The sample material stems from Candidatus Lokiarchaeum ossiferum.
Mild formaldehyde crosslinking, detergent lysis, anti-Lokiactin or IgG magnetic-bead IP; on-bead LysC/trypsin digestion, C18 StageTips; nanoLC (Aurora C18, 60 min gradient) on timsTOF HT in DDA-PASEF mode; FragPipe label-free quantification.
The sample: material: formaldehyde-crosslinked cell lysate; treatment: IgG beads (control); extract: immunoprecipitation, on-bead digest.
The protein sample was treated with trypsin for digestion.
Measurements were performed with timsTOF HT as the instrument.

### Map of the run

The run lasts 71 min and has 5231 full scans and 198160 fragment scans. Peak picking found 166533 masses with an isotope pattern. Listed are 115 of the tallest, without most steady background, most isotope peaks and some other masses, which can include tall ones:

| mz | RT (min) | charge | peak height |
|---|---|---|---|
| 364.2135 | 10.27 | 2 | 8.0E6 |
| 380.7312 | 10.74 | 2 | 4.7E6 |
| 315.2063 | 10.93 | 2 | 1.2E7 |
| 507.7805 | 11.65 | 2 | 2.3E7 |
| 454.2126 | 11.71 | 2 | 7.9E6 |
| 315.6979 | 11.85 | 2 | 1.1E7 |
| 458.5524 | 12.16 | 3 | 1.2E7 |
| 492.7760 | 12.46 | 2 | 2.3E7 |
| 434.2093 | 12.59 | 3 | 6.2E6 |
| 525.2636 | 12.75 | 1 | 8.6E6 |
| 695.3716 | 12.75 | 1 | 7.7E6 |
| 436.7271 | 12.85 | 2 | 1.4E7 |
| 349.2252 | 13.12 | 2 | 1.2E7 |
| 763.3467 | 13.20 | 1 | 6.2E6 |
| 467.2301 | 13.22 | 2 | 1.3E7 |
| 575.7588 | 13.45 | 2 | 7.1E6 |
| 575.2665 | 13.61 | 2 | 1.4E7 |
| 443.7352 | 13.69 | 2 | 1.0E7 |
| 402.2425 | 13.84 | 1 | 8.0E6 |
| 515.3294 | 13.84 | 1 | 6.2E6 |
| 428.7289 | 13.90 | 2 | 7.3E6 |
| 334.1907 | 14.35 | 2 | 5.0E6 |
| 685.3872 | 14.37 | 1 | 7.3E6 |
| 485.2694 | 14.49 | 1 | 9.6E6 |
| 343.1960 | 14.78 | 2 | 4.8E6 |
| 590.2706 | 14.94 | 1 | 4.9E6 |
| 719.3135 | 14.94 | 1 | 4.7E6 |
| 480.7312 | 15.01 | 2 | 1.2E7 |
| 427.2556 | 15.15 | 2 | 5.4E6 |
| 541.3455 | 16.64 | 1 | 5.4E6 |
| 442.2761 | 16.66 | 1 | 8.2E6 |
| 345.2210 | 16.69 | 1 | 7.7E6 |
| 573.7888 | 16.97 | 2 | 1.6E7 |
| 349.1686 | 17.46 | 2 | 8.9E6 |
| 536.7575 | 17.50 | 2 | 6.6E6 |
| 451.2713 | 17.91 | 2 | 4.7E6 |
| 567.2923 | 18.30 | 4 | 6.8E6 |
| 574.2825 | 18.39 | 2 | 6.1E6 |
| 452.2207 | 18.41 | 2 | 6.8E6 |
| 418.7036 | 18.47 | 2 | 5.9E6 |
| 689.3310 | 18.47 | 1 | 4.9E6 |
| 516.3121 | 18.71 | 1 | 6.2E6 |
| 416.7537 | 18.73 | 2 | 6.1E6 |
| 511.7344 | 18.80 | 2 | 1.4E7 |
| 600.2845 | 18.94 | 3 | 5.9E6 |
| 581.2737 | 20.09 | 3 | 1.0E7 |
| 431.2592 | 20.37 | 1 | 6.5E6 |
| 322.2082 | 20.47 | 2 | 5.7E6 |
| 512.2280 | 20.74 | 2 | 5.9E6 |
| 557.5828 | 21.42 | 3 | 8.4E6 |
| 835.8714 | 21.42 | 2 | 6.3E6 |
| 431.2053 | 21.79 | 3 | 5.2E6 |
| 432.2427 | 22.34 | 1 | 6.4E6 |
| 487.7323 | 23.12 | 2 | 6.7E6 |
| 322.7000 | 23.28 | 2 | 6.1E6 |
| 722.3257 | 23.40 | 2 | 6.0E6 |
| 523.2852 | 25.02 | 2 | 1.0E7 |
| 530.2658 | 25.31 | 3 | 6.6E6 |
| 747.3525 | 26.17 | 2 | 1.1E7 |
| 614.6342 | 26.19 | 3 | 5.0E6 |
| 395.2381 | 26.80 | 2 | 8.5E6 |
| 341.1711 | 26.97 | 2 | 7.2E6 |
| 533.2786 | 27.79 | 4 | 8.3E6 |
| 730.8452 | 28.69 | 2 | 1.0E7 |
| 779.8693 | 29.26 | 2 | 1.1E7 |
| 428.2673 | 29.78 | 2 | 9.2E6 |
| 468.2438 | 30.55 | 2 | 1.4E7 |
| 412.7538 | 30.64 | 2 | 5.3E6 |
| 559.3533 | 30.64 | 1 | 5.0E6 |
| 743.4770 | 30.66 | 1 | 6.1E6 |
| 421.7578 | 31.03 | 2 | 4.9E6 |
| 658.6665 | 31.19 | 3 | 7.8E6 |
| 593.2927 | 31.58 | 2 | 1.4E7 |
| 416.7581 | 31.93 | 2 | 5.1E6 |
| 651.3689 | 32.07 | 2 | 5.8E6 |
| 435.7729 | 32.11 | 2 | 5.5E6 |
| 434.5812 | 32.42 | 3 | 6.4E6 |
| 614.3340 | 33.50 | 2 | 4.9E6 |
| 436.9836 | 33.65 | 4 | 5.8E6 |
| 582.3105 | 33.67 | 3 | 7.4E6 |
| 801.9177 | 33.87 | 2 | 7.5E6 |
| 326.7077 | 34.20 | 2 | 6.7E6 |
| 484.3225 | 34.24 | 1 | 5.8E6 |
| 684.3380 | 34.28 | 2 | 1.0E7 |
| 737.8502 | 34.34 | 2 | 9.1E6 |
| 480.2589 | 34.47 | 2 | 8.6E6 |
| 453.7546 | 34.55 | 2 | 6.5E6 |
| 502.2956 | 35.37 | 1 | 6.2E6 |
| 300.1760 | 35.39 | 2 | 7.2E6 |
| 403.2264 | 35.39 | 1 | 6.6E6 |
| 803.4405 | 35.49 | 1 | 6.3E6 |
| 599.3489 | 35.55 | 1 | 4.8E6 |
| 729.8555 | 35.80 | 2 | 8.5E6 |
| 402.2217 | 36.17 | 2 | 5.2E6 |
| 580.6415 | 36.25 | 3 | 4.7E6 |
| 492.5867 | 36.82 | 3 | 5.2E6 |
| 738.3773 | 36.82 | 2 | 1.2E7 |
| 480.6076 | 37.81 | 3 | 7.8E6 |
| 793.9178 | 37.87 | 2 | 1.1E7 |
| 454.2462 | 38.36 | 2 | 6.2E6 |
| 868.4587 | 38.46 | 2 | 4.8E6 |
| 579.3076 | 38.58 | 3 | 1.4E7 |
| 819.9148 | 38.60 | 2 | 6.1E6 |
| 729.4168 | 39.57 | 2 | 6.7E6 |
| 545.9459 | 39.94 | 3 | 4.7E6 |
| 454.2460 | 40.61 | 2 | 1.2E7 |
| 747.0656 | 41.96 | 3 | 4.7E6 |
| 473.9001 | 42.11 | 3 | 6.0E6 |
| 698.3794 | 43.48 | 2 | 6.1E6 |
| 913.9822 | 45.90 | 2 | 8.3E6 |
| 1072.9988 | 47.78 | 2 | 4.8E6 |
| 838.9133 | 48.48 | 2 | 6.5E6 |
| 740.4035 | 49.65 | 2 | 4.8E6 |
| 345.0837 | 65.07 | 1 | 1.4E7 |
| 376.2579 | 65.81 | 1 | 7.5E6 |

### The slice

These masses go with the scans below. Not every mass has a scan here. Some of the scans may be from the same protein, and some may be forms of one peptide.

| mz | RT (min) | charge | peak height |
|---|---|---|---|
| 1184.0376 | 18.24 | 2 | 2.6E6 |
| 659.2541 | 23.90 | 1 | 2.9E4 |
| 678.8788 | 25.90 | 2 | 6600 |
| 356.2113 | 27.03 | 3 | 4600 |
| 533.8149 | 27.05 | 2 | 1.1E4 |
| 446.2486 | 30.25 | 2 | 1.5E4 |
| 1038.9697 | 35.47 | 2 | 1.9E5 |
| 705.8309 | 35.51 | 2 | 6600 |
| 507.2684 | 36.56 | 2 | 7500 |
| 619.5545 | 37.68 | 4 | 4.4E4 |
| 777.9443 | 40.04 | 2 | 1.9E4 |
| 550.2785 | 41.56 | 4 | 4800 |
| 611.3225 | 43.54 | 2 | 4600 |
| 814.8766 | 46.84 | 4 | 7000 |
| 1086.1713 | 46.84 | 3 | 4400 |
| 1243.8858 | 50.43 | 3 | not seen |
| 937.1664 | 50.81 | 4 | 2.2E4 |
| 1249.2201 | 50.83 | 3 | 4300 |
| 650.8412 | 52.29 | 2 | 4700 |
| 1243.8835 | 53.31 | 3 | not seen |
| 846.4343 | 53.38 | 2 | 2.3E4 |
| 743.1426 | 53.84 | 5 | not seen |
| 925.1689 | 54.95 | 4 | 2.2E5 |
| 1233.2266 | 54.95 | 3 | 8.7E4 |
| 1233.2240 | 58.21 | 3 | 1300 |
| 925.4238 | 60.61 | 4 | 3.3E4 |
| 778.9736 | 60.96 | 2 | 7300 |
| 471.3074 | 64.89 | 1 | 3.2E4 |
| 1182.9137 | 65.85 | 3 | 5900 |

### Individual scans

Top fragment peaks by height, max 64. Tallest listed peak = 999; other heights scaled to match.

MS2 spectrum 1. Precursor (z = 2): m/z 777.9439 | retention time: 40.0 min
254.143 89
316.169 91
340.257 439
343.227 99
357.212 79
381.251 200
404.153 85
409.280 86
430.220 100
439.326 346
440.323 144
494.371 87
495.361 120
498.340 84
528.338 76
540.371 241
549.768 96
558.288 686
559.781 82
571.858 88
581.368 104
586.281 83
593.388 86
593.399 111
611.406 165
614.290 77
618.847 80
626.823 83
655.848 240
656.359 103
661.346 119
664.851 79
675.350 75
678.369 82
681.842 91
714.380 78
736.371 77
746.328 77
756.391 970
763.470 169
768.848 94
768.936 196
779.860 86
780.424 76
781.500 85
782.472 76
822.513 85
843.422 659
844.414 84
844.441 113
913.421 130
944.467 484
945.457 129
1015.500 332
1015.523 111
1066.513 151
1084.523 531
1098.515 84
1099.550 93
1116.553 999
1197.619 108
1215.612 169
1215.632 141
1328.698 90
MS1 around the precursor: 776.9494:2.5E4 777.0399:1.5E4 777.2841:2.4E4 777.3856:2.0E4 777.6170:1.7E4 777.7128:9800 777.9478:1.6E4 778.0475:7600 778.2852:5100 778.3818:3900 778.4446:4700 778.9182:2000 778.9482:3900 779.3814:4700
Annotation: 558.29 y6 | 756.39 y8 +PT | 843.42 y9 +S | 944.47 y10 +T | 1015.50 y11 +A | 1116.55 y12 +T | 1215.61 y13 +V | 1328.70 y14 +L | 664.85 y14++ | 340.26 b3 +LIL | 439.33 b4 +V | 540.37 b5 +T | 611.41 b6 +A | 1098.52 y12-H2O | 549.77 y12-H2O++ | 1197.62 y13-H2O | 655.85 y14-H2O++ | 593.40 b6-H2O | 768.94 p-H2O++
ID: LILVTATSPTPAGEGK (confidence 99%)
From: formate--tetrahydrofolate ligase (NEF87_001147, A0ABY6HPN8)

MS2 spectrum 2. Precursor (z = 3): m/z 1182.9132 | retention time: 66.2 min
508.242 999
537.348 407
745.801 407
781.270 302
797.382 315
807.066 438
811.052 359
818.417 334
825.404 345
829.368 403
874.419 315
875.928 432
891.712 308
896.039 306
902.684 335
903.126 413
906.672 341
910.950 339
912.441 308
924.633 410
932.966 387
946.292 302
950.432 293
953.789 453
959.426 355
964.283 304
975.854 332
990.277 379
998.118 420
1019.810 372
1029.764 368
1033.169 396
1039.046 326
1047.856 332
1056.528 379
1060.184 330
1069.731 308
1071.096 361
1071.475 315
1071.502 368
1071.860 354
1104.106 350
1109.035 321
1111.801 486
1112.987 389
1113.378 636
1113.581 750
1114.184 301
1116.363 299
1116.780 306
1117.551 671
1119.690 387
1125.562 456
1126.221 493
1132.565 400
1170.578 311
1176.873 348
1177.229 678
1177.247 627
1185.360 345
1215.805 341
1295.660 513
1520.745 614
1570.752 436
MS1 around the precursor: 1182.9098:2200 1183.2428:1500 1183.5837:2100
Annotation: 818.42 y13++ | 875.93 y14++ +N(deam) | 1117.55 y19++ | 508.24 b5 | 1071.50 b10 | 1109.04 y19-NH3++ | 1177.23 p-NH3+++
ID: ATYATSDFTLLELNNAAN(deam)PAFNLFWAGWDRR (confidence 25%); or ATYATSDFTLLELNN(deam)AANPAFNLFWAGWDRR (confidence 15%); or ATYATSDFTLLELN(deam)NAANPAFNLFWAGWDRR (confidence 15%); or another sequence or form (confidence 45%)
Positional isomers that this scan does not fully resolve.
From: Protease 1 (P15636, Achromobacter lyticus), a common contaminant, if the peptide is right

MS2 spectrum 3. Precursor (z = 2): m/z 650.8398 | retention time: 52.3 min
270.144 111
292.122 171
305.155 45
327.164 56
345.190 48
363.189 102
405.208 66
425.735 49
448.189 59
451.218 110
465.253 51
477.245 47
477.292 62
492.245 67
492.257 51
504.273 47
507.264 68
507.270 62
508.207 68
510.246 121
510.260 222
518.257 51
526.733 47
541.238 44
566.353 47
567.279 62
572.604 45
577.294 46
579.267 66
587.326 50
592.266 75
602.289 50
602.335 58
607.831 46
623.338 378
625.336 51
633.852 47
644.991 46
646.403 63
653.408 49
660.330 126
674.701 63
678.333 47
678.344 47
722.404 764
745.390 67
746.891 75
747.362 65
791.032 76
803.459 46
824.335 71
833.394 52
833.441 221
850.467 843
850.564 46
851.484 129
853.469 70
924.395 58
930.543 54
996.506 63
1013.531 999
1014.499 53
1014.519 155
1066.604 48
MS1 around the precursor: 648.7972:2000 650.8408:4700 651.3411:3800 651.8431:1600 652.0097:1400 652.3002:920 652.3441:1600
Annotation: 363.19 y3 +ESK | 510.26 y4 +F | 623.34 y5 +I | 722.40 y6 +V | 850.47 y7 +Q | 425.74 y7++ | 1013.53 y8 +Y | 507.27 y8++ | 451.22 b4 | 579.27 b5 +Q | 678.34 b6 +V | 492.25 y4-H2O | 833.44 y7-NH3 | 996.51 y8-NH3 | 270.14 b3-H2O | 660.33 b6-H2O
ID: SSIYQVIFESK (confidence 99%)
From: GTP-binding protein (NEF87_003351, A0ABY6HU67)

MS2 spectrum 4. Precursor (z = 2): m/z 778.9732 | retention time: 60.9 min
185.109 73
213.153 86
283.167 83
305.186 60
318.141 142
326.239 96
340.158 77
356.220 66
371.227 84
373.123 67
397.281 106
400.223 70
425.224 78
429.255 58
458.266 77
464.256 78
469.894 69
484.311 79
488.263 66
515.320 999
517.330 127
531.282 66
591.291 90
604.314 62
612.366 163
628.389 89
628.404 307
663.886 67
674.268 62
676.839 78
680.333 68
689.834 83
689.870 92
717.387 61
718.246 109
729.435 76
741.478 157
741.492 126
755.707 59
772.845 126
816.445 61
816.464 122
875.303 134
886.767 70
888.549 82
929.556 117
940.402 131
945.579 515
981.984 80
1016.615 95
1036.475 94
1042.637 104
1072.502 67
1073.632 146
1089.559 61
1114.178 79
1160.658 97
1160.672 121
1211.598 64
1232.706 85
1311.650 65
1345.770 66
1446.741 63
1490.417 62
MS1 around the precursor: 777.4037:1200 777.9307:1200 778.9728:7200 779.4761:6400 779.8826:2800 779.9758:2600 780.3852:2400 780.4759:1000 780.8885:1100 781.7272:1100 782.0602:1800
Annotation: 305.19 y3 +TGK | 515.32 y5 +PI | 628.40 y6 +I | 741.49 y7 +L | 888.55 y8 +F | 945.58 y9 +G | 1016.62 y10 +A | 1073.63 y11 +G | 1160.67 y12 +S | 729.44 y15++ +LIA | 326.24 b3 +VLI | 397.28 b4 +A | 484.31 b5 +S | 612.37 b7 +GA | 816.46 b9 +GF | 929.56 b10 +L | 1042.64 b11 +I | 663.89 y14-H2O++
ID: VLIASGAGFLIPITGK (confidence 99%)
From: formate--tetrahydrofolate ligase (NEF87_001147, A0ABY6HPN8)

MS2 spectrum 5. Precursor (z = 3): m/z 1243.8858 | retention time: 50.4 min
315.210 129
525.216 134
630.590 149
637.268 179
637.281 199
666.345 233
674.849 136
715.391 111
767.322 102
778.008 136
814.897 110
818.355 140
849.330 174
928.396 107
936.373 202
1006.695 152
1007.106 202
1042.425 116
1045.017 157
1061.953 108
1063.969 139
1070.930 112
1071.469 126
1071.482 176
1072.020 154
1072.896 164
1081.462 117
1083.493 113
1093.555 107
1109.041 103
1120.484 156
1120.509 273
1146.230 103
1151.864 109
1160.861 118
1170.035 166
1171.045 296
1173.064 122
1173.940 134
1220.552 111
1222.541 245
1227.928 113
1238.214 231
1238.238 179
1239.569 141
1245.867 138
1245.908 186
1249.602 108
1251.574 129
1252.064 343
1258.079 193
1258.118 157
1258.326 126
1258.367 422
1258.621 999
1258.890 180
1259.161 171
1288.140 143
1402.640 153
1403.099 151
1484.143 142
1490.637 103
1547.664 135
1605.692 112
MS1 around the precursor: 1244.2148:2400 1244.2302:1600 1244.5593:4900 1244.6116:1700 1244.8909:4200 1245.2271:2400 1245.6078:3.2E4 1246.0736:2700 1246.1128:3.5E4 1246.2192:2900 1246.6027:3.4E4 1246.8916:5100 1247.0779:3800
Annotation: 637.27 y5 | 928.40 y7 +YQ | 1042.43 y8 +N | 1490.64 y11 +VYW | 1120.51 b21++ | 1170.04 b22++ +V | 1251.57 b23++ +Y | 1239.57 y22-H2O++ | 1061.95 b20-H2O++ | 1238.21 p-NH3+++
ID: M(ox)YFLTAHHC(cam)GM(ox)GTASTAASIVVYWNYQNSTC(cam)R (confidence 60%); or another sequence or form (confidence 40%)
From: Protease 1 (P15636, Achromobacter lyticus), a common contaminant, if the peptide is right

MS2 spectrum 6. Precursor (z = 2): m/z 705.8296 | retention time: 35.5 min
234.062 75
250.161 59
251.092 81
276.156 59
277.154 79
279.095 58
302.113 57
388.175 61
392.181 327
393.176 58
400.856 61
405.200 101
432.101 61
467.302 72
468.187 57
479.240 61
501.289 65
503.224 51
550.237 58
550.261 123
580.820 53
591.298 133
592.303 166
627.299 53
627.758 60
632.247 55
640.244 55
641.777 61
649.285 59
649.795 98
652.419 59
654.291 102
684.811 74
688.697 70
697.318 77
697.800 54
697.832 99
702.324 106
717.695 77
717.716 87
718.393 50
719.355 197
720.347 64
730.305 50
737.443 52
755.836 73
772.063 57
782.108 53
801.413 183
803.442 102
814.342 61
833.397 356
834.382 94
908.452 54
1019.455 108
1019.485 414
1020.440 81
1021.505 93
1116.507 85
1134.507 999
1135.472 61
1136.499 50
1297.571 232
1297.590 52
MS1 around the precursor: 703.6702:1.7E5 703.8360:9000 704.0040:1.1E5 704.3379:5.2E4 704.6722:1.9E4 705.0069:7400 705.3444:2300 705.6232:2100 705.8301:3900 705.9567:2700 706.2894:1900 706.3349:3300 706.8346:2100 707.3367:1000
Annotation: 276.16 y2 +EK | 405.20 y3 +E | 591.30 y5 +SV | 719.36 y6 +Q | 833.40 y7 +N | 1019.49 y8 +W | 1134.51 y9 +D | 1297.57 y10 +Y | 649.29 y10++ | 277.15 b2 +LY | 392.18 b3 +D | 388.18 y3-NH3 | 702.32 y6-NH3 | 1116.51 y9-H2O | 697.32 p-NH3++ | 302.11 int DW
ID: LYDWNQSVEEK (confidence 99%)
From: formate--tetrahydrofolate ligase (NEF87_001147, A0ABY6HPN8)

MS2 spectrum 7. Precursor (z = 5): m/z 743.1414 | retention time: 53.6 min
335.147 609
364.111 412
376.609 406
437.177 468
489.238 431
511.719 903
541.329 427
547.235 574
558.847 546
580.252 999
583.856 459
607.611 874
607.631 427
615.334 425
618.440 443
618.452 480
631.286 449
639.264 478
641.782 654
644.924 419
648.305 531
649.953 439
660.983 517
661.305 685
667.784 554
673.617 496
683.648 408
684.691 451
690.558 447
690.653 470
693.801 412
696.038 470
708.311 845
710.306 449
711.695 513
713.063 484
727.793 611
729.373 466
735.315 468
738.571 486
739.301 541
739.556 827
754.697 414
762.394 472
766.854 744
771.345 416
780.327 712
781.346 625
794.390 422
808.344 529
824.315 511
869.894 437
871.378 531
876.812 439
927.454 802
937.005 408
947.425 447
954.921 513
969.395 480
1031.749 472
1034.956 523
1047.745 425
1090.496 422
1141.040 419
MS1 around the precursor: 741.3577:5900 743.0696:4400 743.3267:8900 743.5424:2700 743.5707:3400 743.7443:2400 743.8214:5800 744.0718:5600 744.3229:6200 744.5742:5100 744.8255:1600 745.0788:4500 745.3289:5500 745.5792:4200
Annotation: 580.25 y5 | 708.31 y6 +Q | 871.38 y7 +Y | 667.78 y10++ +YWN | 766.85 y12++ +VV | 781.35 b14-NH3++
ID: KMYFLTAHHCGMGTASTAASIVVYWNYQNSTCR (confidence 60%); or another sequence or form (confidence 40%)
From: Protease 1 (P15636, Achromobacter lyticus), a common contaminant, if the peptide is right

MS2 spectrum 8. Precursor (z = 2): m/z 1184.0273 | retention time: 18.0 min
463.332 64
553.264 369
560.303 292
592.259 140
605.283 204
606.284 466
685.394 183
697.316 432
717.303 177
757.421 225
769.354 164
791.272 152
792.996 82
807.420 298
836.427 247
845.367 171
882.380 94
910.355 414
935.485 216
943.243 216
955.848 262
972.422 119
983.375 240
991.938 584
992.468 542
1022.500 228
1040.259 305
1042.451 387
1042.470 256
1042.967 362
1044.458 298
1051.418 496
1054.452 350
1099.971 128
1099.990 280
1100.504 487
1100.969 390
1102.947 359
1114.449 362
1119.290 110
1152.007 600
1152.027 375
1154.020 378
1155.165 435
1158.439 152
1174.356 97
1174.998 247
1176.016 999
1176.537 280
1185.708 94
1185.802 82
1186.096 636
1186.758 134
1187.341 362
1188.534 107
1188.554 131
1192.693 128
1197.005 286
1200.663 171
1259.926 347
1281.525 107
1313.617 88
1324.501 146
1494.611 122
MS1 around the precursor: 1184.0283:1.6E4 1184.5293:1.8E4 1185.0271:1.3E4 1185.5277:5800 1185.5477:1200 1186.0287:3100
Annotation: 807.42 y8 | 935.49 y9 +Q | 1022.50 y10 +S | 1313.62 y13 +GSM(ox) | 991.94 y21++ | 1042.47 y22++ +T | 1099.97 y23++ +N(deam) | 553.26 b6 | 697.32 b8 +SG | 882.38 b10 +AN | 1054.45 b12 +GD | 560.30 y6-H2O | 1152.03 p-CH4SO++ | 1175.00 p-H2O++ | 1042.97 y22++ 13C
ID: APN(deam)TPASGANGDGSM(ox)SQTQSGSTVK (confidence 85%); or another sequence or form (confidence 15%)
From: Protease 1 (P15636, Achromobacter lyticus), a common contaminant

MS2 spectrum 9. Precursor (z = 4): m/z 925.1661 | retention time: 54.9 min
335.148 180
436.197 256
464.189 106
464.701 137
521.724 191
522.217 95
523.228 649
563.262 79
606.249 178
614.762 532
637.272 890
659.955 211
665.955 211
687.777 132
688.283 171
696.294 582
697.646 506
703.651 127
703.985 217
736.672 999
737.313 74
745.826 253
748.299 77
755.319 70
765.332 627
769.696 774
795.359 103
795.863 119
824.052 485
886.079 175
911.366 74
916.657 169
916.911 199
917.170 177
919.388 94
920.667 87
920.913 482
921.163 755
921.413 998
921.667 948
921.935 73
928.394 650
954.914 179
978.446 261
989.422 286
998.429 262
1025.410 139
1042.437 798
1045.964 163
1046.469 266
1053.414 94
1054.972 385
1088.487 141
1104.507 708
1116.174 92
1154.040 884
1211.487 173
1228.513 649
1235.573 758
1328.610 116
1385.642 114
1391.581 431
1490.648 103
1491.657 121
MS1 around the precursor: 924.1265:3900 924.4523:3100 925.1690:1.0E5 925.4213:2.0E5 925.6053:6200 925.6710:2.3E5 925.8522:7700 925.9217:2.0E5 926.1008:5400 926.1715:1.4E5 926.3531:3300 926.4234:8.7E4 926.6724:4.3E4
Annotation: 335.15 y2 +C(cam)R | 436.20 y3 +T | 523.23 y4 +S | 637.27 y5 +N | 765.33 y6 +Q | 928.39 y7 +Y | 464.70 y7++ | 1042.44 y8 +N | 521.72 y8++ | 1228.51 y9 +W | 614.76 y9++ | 1391.58 y10 +Y | 696.29 y10++ | 1490.65 y11 +V | 745.83 y11++ | 795.36 y12++ +V | 919.39 b17++ | 954.91 b18++ +A | 998.43 b19++ +S | 665.96 b19+++ | 1054.97 b20++ +I | 703.65 b20+++ | 1104.51 b21++ +V | 736.67 b21+++ | 1154.04 b22++ +V | 769.70 b22+++ | 1235.57 b23++ +Y | 824.05 b23+++ | 1328.61 b24++ +W | 886.08 b24+++ | 1385.64 b25++ +N | 978.45 b26+++ +Y | 748.30 y6-NH3 | 911.37 y7-NH3 | 1025.41 y8-NH3 | 1211.49 y9-NH3 | 606.25 y9-NH3++ | 687.78 y10-NH3++ | 737.31 y11-NH3++ | 921.94 y15-H2O++ | 989.42 b19-H2O++ | 1045.96 b20-H2O++ | 920.67 p-H2O++++ | 920.91 p-NH3++++ | 563.26 int VYWN | 688.28 y10-NH3++ 13C | 703.99 b20+++ 13C | 795.86 y12++ 13C | 921.16 p-NH3++++ 13C | 921.41 p-NH3++++ 13C2 | 921.67 p-NH3++++ 13C3 | 1046.47 b20-H2O++ 13C | 1491.66 y11 13C
ID: MYFLTAHHC(cam)GMGTASTAASIVVYWNYQNSTC(cam)R (confidence 90%)
From: Protease 1 (P15636, Achromobacter lyticus), a common contaminant

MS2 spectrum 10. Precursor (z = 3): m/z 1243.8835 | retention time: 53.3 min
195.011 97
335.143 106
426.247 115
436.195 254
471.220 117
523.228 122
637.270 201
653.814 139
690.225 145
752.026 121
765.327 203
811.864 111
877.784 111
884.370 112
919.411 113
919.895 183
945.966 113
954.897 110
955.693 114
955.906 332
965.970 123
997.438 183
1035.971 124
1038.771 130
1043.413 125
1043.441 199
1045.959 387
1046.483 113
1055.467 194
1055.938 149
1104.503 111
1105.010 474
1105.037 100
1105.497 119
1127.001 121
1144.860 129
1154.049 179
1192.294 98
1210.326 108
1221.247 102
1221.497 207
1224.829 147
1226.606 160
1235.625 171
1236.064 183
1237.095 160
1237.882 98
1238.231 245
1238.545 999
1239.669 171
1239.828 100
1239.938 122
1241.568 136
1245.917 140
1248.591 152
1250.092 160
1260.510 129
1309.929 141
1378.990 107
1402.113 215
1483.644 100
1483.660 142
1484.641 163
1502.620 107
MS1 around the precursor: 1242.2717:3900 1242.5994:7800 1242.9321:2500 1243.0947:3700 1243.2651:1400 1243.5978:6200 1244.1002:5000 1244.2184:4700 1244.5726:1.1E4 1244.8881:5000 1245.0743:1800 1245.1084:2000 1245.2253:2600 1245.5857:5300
Annotation: 335.14 y2 +C(cam)R | 436.20 y3 +T | 523.23 y4 +S | 637.27 y5 +N | 765.33 y6 +Q | 1260.51 y9 +W(diox)NY | 919.41 b17++ | 954.90 b18++ +A | 1104.50 b21++ +SIV | 1154.05 b22++ +V | 1045.96 b20-H2O++ | 1237.88 p-H2O+++ | 1238.23 p-NH3+++
ID: MYFLTAHHC(cam)GMGTASTAASIVVYW(diox)NYQNSTC(cam)R (confidence 40%); or another sequence or form (confidence 60%)
From: Protease 1 (P15636, Achromobacter lyticus), a common contaminant, if the peptide is right

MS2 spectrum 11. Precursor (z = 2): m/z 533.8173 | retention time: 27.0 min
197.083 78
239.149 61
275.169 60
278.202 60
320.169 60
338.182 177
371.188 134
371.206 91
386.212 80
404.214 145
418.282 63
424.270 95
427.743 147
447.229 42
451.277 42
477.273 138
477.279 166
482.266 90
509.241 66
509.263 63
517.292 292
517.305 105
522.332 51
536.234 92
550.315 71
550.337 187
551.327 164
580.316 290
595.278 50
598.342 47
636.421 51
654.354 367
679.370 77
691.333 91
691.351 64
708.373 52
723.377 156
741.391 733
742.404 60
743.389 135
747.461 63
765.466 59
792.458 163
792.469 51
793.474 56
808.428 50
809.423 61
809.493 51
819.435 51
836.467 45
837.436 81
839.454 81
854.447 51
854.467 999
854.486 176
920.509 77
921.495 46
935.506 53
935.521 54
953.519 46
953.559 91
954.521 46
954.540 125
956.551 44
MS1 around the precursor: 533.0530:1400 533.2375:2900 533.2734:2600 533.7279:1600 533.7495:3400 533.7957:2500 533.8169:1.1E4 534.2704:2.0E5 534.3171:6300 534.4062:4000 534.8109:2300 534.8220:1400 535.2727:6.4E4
Annotation: 275.17 y2 +QK | 404.21 y3 +E | 517.29 y4 +I | 654.35 y5 +H | 741.39 y6 +S | 854.47 y7 +L | 427.74 y7++ | 953.56 y8 +V | 477.27 y8++ | 550.34 b5 | 792.46 b7 +IE | 920.51 b8 +Q | 723.38 y6-H2O | 836.47 y7-H2O | 837.44 y7-NH3 | 935.52 y8-H2O | 320.17 int LSH-H2O | 338.18 int LSH
ID: LVLSHIEQK (confidence 99%)
From: formate--tetrahydrofolate ligase (NEF87_001147, A0ABY6HPN8)

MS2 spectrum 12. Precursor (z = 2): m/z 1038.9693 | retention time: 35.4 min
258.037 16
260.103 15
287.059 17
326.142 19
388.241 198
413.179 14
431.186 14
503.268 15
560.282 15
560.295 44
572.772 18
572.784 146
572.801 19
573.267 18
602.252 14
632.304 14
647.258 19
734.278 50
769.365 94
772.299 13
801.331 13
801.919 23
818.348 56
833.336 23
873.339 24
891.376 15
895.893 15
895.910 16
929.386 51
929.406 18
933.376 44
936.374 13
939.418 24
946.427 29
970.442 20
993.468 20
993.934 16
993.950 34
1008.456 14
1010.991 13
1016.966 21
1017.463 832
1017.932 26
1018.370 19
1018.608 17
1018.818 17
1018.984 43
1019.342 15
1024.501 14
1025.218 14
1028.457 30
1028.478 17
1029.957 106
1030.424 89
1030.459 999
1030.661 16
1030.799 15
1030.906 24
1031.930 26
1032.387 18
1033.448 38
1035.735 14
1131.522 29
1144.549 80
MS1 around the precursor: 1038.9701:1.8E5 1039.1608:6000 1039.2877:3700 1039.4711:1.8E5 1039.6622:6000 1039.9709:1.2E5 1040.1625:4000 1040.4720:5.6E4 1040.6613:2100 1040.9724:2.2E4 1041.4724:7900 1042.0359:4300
Annotation: 388.24 y3 +GRR | 503.27 y4 +D | 560.30 y5 +G | 946.43 y8 +C(cam)PE | 1144.55 y10 +VV | 572.78 y10++ | 895.89 y16++ | 939.42 y17++ +S | 431.19 b5 | 818.35 b8 +C(cam)NI | 933.38 b9 +D | 1131.52 b11 +VV | 769.37 y7-NH3 | 929.39 y8-NH3 | 1028.46 y9-NH3 | 326.14 b4-H2O | 413.18 b5-H2O | 801.33 b8-NH3 | 1029.96 p-H2O++ | 1030.46 p-NH3++
ID: (carb)-GVSGSC(cam)NIDVVC(cam)PEGDGRR (confidence 85%); or another sequence or form (confidence 15%)
From: Protease 1 (P15636, Achromobacter lyticus), a common contaminant

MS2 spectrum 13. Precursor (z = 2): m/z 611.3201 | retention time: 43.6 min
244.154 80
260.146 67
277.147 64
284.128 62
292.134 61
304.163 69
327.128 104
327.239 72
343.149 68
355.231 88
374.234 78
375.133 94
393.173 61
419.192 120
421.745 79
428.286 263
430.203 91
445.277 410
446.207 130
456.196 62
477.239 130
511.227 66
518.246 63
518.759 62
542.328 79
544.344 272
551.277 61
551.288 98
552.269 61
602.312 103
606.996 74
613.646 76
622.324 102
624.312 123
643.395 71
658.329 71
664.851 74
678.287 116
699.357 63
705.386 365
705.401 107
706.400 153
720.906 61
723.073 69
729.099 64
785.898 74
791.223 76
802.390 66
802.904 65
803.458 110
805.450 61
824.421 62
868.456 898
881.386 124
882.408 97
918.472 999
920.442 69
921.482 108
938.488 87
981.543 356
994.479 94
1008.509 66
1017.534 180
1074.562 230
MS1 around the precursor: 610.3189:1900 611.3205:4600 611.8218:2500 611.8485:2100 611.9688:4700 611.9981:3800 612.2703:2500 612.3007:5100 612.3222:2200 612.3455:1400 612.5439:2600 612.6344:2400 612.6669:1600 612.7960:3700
Annotation: 374.23 y3 +LNK | 445.28 y4 +A | 544.34 y5 +V | 803.46 y7 +C(cam)V | 918.47 y8 +D | 1017.53 y9 +V | 1074.56 y10 +G | 304.16 b3 +FGV | 419.19 b4 +D | 678.29 b6 +C(cam)V | 602.31 p-H2O++ | 375.13 int VDC(cam)
ID: FGVDC(cam)VVALNK (confidence 99%)
From: formate--tetrahydrofolate ligase (NEF87_001147, A0ABY6HPN8)

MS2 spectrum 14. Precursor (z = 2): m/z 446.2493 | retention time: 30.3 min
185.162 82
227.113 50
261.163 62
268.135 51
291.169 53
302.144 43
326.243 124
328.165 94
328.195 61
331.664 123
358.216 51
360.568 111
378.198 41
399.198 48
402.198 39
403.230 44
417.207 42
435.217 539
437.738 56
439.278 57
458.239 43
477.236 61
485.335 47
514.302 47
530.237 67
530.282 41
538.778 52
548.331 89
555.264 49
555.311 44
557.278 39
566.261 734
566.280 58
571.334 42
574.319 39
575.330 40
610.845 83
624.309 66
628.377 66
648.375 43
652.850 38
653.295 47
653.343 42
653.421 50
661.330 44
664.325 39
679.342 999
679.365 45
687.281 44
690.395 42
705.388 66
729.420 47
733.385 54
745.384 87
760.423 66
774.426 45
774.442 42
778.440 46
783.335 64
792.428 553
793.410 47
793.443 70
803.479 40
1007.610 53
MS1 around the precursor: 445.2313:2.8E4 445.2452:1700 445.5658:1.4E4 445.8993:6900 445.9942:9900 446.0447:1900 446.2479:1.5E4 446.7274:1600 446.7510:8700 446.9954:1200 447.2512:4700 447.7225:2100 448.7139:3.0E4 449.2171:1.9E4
Annotation: 291.17 y3 +SGK | 378.20 y4 +S | 435.22 y5 +G | 566.26 y6 +M | 679.34 y7 +L | 792.43 y8 +L | 326.24 b3 +VLL | 514.30 b5 +MG | 745.38 b8 +SSG | 417.21 y5-H2O | 661.33 y7-H2O | 331.66 y7-NH3++ | 774.43 y8-H2O | 439.28 b4-H2O | 185.16 a2 | 437.74 p-NH3++ | 358.22 int LLM
ID: VLLMGSSGK (confidence 99%)
From: GTP-binding protein (NEF87_003351, A0ABY6HU67)

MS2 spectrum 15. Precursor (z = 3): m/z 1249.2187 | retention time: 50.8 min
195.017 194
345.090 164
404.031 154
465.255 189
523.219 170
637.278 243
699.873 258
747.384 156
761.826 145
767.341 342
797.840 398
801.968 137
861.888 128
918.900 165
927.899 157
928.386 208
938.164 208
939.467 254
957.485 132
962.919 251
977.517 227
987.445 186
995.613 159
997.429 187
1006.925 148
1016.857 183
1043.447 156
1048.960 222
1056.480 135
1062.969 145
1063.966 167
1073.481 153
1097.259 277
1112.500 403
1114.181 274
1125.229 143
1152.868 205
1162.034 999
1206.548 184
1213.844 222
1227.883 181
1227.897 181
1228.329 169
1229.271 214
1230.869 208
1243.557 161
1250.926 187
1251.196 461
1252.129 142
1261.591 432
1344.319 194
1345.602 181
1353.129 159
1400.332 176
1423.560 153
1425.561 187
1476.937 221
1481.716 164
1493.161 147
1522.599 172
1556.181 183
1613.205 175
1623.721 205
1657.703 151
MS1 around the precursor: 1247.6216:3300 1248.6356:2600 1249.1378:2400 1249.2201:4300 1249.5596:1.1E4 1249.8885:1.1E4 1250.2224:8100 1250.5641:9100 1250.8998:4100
Annotation: 523.22 y4 | 637.28 y5 +N | 928.39 y7 +YQ | 1423.56 y10 +YW(diox)N | 761.83 y11++ +V | 797.84 b14++ | 962.92 b18++ | 1062.97 b20++ +SI | 1112.50 b21++ +V | 1162.03 b22++ +V | 1243.56 b23++ +Y | 997.43 b19-H2O++ | 1227.88 p-CH4SO+++
ID: MYFLTAHHC(cam)GM(ox)GTASTAASIVVYW(diox)NYQNSTC(cam)R (confidence 20%); or M(ox)YFLTAHHC(cam)GMGTASTAASIVVYW(diox)NYQNSTC(cam)R (confidence 15%); or another sequence or form (confidence 65%)
Positional isomers that this scan does not fully resolve.
From: Protease 1 (P15636, Achromobacter lyticus), a common contaminant, if the peptide is right

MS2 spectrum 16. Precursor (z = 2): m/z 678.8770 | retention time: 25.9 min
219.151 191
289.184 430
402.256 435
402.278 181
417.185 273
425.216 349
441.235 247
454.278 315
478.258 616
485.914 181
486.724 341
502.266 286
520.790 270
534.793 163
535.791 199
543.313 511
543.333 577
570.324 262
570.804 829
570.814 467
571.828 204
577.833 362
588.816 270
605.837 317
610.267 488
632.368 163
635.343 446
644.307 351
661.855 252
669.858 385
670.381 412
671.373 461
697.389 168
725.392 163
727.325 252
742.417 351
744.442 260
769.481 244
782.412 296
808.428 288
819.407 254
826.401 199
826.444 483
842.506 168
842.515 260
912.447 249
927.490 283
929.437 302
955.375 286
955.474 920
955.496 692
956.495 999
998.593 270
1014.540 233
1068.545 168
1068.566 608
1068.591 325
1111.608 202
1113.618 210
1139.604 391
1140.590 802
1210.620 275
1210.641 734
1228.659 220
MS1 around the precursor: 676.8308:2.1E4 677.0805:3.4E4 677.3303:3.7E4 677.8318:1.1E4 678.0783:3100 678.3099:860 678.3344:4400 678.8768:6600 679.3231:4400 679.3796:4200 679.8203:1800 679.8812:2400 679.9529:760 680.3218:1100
Annotation: 289.18 y3 +AAK | 402.28 y4 +I | 632.37 y6 +TE | 842.51 y8 +PI | 998.59 y9 +R | 543.31 y10++ +S | 725.39 b7 | 826.44 b8 +T | 955.47 b9 +E | 1068.57 b10 +I | 534.79 b10++ | 1139.60 b11 +A | 1210.64 b12 +A | 1068.59 y10-NH3 | 808.43 b8-H2O | 927.49 a9 | 1111.61 a11 | 441.24 int PITE | 454.28 int SRPI
ID: AAESRPITEIAAK (confidence 99%)
From: formate--tetrahydrofolate ligase (NEF87_001147, A0ABY6HPN8)

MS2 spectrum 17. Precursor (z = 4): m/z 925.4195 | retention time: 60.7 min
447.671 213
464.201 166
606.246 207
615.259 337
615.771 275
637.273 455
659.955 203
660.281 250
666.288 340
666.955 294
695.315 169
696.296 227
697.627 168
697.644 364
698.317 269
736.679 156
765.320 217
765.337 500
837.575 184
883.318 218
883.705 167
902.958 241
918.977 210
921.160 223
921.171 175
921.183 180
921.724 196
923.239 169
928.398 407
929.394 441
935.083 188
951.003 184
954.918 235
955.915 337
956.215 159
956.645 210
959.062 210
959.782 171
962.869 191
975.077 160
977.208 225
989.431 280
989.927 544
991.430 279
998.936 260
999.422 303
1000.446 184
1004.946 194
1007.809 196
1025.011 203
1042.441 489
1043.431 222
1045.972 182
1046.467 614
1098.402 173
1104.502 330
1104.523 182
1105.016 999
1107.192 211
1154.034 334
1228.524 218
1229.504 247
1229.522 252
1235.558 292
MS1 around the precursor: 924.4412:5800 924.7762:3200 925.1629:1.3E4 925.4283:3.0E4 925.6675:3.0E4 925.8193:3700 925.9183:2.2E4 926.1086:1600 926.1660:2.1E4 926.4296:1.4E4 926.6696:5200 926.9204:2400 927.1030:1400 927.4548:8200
Annotation: 637.27 y5 | 765.34 y6 +Q | 928.40 y7 +Y | 1042.44 y8 +N | 1228.52 y9 +W | 696.30 y10++ +Y | 954.92 b18++ | 1104.50 b21++ +SIV | 736.68 b21+++ | 1154.03 b22++ +V | 1235.56 b23++ +Y | 606.25 y9-NH3++ | 666.29 b11-H2O++ | 989.43 b19-H2O++ | 1045.97 b20-H2O++ | 929.39 y7 13C | 989.93 b19-H2O++ 13C | 1046.47 b20-H2O++ 13C | 1229.52 y9 13C
ID: MYFLTAHHC(cam)GMGTASTAASIVVYWNYQNSTC(cam)R isolated at M+1 (confidence 75%); or another sequence or form (confidence 25%)
From: Protease 1 (P15636, Achromobacter lyticus), a common contaminant, if the peptide is right

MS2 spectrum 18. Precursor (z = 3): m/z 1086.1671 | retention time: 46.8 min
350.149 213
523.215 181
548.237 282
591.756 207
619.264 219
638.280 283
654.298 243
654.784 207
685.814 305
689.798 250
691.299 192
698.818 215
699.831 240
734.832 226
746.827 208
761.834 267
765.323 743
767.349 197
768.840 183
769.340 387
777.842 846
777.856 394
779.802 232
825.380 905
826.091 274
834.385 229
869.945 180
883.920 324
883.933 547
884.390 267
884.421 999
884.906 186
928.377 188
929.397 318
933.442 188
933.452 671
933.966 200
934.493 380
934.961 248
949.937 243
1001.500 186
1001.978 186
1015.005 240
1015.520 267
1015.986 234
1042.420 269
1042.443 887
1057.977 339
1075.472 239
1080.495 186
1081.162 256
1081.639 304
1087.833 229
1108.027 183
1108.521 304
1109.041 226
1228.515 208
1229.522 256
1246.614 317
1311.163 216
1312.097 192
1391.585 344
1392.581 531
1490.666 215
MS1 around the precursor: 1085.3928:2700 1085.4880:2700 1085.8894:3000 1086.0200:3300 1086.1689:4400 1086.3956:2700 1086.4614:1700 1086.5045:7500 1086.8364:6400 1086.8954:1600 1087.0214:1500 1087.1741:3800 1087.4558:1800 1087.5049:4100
Against scan 9, the neutral mass is about 441.16 Da lighter. The peaks in common include scan 9's y6, y8, y9, y10 and y11. Moved by the same mass, divided by the ion's charge: that scan's b17++ to 698.82 (b14++ here), b19++ to 777.84 (b16++ here), b20++ to 834.39 (b17++ here), b21++ to 883.92 (b18++ here), b22++ to 933.45 (b19++ here).
Annotation: 765.32 y6 | 1042.44 y8 +NY | 1228.52 y9 +W | 1391.59 y10 +Y | 1490.67 y11 +V | 698.82 b14++ | 777.84 b16++ +AS | 834.39 b17++ +I | 883.92 b18++ +V | 933.45 b19++ +V | 1108.03 b21++ +YW | 619.26 y5-H2O | 689.80 b14-H2O++ | 768.84 b16-H2O++ | 825.38 b17-H2O++ | 1080.50 p-NH3+++ | 1108.52 b21++ 13C | 1229.52 y9 13C | 1392.58 y10 13C
ID: LTAHHC(cam)GMGTASTAASIVVYWNYQNSTC(cam)R (confidence 90%)
From: Protease 1 (P15636, Achromobacter lyticus), a common contaminant

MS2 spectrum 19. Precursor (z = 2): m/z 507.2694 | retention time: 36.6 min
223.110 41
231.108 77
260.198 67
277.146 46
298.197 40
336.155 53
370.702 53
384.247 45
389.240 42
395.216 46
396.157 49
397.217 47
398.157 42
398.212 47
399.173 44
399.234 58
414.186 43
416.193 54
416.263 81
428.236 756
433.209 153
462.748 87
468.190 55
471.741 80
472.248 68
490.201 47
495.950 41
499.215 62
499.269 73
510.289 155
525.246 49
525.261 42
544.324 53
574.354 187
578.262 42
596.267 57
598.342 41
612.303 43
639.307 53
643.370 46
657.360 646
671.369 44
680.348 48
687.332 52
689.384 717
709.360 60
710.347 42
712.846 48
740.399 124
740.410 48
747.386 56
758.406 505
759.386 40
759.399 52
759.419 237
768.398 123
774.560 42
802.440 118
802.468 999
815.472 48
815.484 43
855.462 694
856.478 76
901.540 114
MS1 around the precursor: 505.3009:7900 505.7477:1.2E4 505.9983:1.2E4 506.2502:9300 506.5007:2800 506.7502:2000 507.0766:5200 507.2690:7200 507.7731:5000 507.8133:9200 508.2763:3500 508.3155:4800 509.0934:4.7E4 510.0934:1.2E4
Annotation: 260.20 y2 +LK | 510.29 y4 +SY | 657.36 y5 +F | 758.41 y6 +T | 855.46 y7 +P | 428.24 y7++ | 471.74 y8++ +S | 740.40 y6-H2O | 370.70 y6-H2O++ | 462.75 y8-H2O++ | 336.16 int TFS | 433.21 int SPTF | 499.22 int TFSY | 596.27 int PTFSY | 709.36 int PTFSYL
ID: ASPTFSYLK (confidence 99%)
From: TIGR00266 family protein (NEF87_002052, A0ABY6HQK7)

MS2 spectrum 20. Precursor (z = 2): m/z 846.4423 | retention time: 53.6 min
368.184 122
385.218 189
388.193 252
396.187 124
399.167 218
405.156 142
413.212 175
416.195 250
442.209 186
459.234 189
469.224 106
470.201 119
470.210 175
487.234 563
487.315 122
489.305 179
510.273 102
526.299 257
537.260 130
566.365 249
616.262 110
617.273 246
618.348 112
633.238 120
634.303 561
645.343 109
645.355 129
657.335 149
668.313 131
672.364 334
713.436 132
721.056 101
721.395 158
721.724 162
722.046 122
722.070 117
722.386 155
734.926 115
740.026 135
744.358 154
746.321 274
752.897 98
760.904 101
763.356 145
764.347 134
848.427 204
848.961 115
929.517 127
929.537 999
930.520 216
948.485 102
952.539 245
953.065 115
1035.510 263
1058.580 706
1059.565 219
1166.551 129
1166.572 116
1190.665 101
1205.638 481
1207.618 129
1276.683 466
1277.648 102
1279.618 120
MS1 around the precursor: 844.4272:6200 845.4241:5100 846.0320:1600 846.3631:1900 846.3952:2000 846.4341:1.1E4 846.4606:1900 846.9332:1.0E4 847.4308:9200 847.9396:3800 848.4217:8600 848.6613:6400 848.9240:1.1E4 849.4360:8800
Annotation: 489.31 y4 | 618.35 y5 +E | 929.54 y8 +PTL | 1058.58 y9 +E | 1205.64 y10 +F | 1276.68 y11 +A | 760.90 y13++ +ML | 416.20 b4 | 487.23 b5 +A | 634.30 b6 +F | 763.36 b7 +E | 399.17 b4-NH3 | 469.22 b5-H2O | 470.21 b5-NH3 | 617.27 b6-NH3 | 746.32 b7-NH3
ID: GNMLAFEPTLEIQTK (confidence 99%)
From: TIGR00266 family protein (NEF87_002052, A0ABY6HQK7)
Looks chimeric with: GGANIIMSFEPSEAIR, 2+, precursor 846.43. Ions: 413.21 b5 | 526.30 b6 | 948.49 y8 | 1035.51 y9 | 1166.55 y10

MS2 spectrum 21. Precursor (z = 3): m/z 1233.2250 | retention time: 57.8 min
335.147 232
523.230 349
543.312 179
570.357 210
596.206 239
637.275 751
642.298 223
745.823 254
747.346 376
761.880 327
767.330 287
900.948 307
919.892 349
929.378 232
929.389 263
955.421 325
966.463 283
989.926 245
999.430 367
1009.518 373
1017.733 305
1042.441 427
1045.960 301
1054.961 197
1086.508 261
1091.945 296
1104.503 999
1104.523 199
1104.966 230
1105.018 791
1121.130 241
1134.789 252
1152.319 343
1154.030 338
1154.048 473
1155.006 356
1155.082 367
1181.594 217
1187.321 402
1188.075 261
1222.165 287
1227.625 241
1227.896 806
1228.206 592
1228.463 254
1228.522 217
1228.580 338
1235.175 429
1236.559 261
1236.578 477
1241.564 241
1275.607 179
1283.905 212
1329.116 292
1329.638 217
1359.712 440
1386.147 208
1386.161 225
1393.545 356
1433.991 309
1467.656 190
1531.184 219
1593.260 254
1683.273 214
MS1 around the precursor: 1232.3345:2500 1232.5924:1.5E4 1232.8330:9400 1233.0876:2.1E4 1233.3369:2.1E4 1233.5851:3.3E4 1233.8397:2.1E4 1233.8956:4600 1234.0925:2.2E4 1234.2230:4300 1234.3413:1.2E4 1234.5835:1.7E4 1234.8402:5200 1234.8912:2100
The same neutral mass as scan 9, at another charge, but 3 min later. The peaks in common include scan 9's b21++, b22++, y2, y4, y5, y8, y9 and y11++.
Annotation: 335.15 y2 +C(cam)R | 523.23 y4 +ST | 637.28 y5 +N | 1042.44 y8 +NYQ | 1228.52 y9 +W | 745.82 y11++ +VY | 966.46 y16++ | 1054.96 b20++ | 1104.50 b21++ +V | 1154.05 b22++ +V | 1531.18 b27++ | 1045.96 b20-H2O++
ID: MYFLTAHHC(cam)GMGTASTAASIVVYWNYQNSTC(cam)R (confidence 90%)
From: Protease 1 (P15636, Achromobacter lyticus), a common contaminant

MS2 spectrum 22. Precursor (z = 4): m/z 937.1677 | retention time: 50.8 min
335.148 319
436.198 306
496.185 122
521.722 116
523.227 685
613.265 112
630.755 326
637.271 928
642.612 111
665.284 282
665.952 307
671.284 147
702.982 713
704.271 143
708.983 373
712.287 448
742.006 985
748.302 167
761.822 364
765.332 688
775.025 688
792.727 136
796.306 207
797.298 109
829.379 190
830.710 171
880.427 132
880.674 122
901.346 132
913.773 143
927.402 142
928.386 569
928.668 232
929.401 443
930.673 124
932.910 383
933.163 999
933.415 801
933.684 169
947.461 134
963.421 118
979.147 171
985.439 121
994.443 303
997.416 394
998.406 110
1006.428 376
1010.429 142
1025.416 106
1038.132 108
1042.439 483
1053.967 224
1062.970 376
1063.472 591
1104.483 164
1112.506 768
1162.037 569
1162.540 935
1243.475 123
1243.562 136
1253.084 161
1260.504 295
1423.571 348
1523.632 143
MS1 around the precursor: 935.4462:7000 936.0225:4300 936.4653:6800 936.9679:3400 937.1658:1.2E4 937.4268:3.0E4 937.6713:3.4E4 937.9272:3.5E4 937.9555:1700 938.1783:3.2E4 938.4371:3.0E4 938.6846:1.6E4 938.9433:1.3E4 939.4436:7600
Annotation: 335.15 y2 +C(cam)R | 436.20 y3 +T | 523.23 y4 +S | 637.27 y5 +N | 765.33 y6 +Q | 928.39 y7 +Y | 1042.44 y8 +N | 521.72 y8++ | 1260.50 y9 +W(diox) | 630.76 y9++ | 1423.57 y10 +Y | 712.29 y10++ | 761.82 y11++ +V | 1162.54 y20++ | 1523.63 b13 | 927.40 b17++ | 1006.43 b19++ +AS | 671.28 b19+++ | 1062.97 b20++ +I | 708.98 b20+++ | 1112.51 b21++ +V | 742.01 b21+++ | 1162.04 b22++ +V | 775.03 b22+++ | 1243.56 b23++ +Y | 829.38 b23+++ | 994.44 b26+++ +W(diox)NY | 748.30 y6-NH3 | 1025.42 y8-NH3 | 1243.48 y9-NH3 | 997.42 b19-H2O++ | 1053.97 b20-H2O++ | 932.91 p-NH3++++ | 496.19 int YW(diox)N | 933.16 p-NH3++++ 13C | 933.42 p-NH3++++ 13C2 | 1063.47 b20++ 13C
ID: MYFLTAHHC(cam)GM(ox)GTASTAASIVVYW(diox)NYQNSTC(cam)R (confidence 25%); or another sequence or form (confidence 75%)
From: Protease 1 (P15636, Achromobacter lyticus), a common contaminant, if the peptide is right

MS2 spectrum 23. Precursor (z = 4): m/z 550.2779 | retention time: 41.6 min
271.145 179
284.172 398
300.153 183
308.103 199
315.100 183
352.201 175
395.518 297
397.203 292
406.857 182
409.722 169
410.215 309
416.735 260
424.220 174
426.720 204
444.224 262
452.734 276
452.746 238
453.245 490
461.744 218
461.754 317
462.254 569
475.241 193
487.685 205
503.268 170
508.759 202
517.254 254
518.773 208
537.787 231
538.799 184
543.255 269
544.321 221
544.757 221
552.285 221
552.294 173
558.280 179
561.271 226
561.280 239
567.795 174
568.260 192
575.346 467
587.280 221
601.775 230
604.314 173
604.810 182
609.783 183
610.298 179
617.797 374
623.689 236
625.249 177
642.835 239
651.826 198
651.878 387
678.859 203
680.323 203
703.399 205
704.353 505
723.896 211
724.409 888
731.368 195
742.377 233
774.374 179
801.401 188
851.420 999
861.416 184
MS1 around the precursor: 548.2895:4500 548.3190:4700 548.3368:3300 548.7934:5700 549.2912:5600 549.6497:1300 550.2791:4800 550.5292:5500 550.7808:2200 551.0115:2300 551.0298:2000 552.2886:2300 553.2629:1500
Annotation: 284.17 y2 +HK | 544.32 y4 +FI | 704.35 y5 +C(cam) | 851.42 y6 +F | 462.25 b4 | 575.35 b5 +L | 703.40 b6 +Q | 352.20 b6++ | 409.72 b7++ +D | 517.25 b9++ +SQ | 617.80 b11++ +SN | 801.40 b7-NH3 | 444.22 b8-H2O++ | 568.26 int IFC(cam)F
ID: RPAHLQDSQSNIFC(cam)FIHK (confidence 99%)
From: GTP-binding protein (NEF87_003351, A0ABY6HU67)

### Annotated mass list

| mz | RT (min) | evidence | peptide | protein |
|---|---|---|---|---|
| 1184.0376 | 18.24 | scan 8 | APN(deam)TPASGANGDGSM(ox)SQTQSGSTVK | Protease 1 (P15636) of Achromobacter lyticus, a contaminant |
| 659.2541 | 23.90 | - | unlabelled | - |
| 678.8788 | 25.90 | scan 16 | AAESRPITEIAAK | formate--tetrahydrofolate ligase (A0ABY6HPN8) |
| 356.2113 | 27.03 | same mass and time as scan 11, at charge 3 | LVLSHIEQK | formate--tetrahydrofolate ligase (A0ABY6HPN8) |
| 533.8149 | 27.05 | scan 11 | LVLSHIEQK | formate--tetrahydrofolate ligase (A0ABY6HPN8) |
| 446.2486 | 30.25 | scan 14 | VLLMGSSGK | GTP-binding protein (A0ABY6HU67) |
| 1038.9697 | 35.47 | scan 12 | (carb)-GVSGSC(cam)NIDVVC(cam)PEGDGRR | Protease 1 (P15636) of Achromobacter lyticus, a contaminant |
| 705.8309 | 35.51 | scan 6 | LYDWNQSVEEK | formate--tetrahydrofolate ligase (A0ABY6HPN8) |
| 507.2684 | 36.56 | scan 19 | ASPTFSYLK | TIGR00266 family protein (A0ABY6HQK7) |
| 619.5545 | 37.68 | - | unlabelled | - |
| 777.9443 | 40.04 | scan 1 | LILVTATSPTPAGEGK | formate--tetrahydrofolate ligase (A0ABY6HPN8) |
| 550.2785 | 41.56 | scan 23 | RPAHLQDSQSNIFC(cam)FIHK | GTP-binding protein (A0ABY6HU67) |
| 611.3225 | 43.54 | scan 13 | FGVDC(cam)VVALNK | formate--tetrahydrofolate ligase (A0ABY6HPN8) |
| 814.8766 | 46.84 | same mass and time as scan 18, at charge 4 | LTAHHC(cam)GMGTASTAASIVVYWNYQNSTC(cam)R | Protease 1 (P15636) of Achromobacter lyticus, a contaminant |
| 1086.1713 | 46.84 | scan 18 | LTAHHC(cam)GMGTASTAASIVVYWNYQNSTC(cam)R | Protease 1 (P15636) of Achromobacter lyticus, a contaminant |
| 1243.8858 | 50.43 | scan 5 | M(ox)YFLTAHHC(cam)GM(ox)GTASTAASIVVYWNYQNSTC(cam)R (uncertain) | Protease 1 (P15636) of Achromobacter lyticus, a contaminant, if the peptide is right |
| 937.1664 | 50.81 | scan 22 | MYFLTAHHC(cam)GM(ox)GTASTAASIVVYW(diox)NYQNSTC(cam)R (only a guess) | Protease 1 (P15636) of Achromobacter lyticus, a contaminant, if the peptide is right |
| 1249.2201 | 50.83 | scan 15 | MYFLTAHHC(cam)GM(ox)GTASTAASIVVYW(diox)NYQNSTC(cam)R (only a guess) | Protease 1 (P15636) of Achromobacter lyticus, a contaminant, if the peptide is right |
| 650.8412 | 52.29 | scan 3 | SSIYQVIFESK | GTP-binding protein (A0ABY6HU67) |
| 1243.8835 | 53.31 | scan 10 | MYFLTAHHC(cam)GMGTASTAASIVVYW(diox)NYQNSTC(cam)R (only a guess) | Protease 1 (P15636) of Achromobacter lyticus, a contaminant, if the peptide is right |
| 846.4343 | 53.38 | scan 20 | GNMLAFEPTLEIQTK | TIGR00266 family protein (A0ABY6HQK7) |
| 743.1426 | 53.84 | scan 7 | KMYFLTAHHCGMGTASTAASIVVYWNYQNSTCR (uncertain) | Protease 1 (P15636) of Achromobacter lyticus, a contaminant, if the peptide is right |
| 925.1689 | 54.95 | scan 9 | MYFLTAHHC(cam)GMGTASTAASIVVYWNYQNSTC(cam)R | Protease 1 (P15636) of Achromobacter lyticus, a contaminant |
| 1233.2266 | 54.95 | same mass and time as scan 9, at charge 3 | MYFLTAHHC(cam)GMGTASTAASIVVYWNYQNSTC(cam)R | Protease 1 (P15636) of Achromobacter lyticus, a contaminant |
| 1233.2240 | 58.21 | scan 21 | MYFLTAHHC(cam)GMGTASTAASIVVYWNYQNSTC(cam)R | Protease 1 (P15636) of Achromobacter lyticus, a contaminant |
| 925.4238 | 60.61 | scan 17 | MYFLTAHHC(cam)GMGTASTAASIVVYWNYQNSTC(cam)R isolated at M+1 (uncertain) | Protease 1 (P15636) of Achromobacter lyticus, a contaminant, if the peptide is right |
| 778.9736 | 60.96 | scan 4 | VLIASGAGFLIPITGK | formate--tetrahydrofolate ligase (A0ABY6HPN8) |
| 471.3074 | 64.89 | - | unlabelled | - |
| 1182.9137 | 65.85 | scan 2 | ATYATSDFTLLELNNAAN(deam)PAFNLFWAGWDRR (only a guess) | Protease 1 (P15636) of Achromobacter lyticus, a contaminant, if the peptide is right |

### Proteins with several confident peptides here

- Scans 1, 4, 6, 11, 13 and 16: 6 peptides of formate--tetrahydrofolate ligase (NEF87_001147, A0ABY6HPN8). These scans cover residues 10-22, 57-72, 370-380, 422-430, 437-447 and 513-528 of its 556 residues.
- Scans 3, 14 and 23: 3 peptides of GTP-binding protein (NEF87_003351, A0ABY6HU67). These scans cover residues 105-124 and 210-227 of its 403 residues.
- Scans 8, 9, 12, 18 and 21: 4 peptides of Protease 1 (P15636, Achromobacter lyticus), a common contaminant. These scans cover residues 206-224 and 255-311 of its 653 residues. Scans 2, 5, 7, 10, 15, 17 and 22 may belong here too.
- Scans 19 and 20: 2 peptides of TIGR00266 family protein (NEF87_002052, A0ABY6HQK7). These scans cover residues 14-22 and 36-50 of its 251 residues.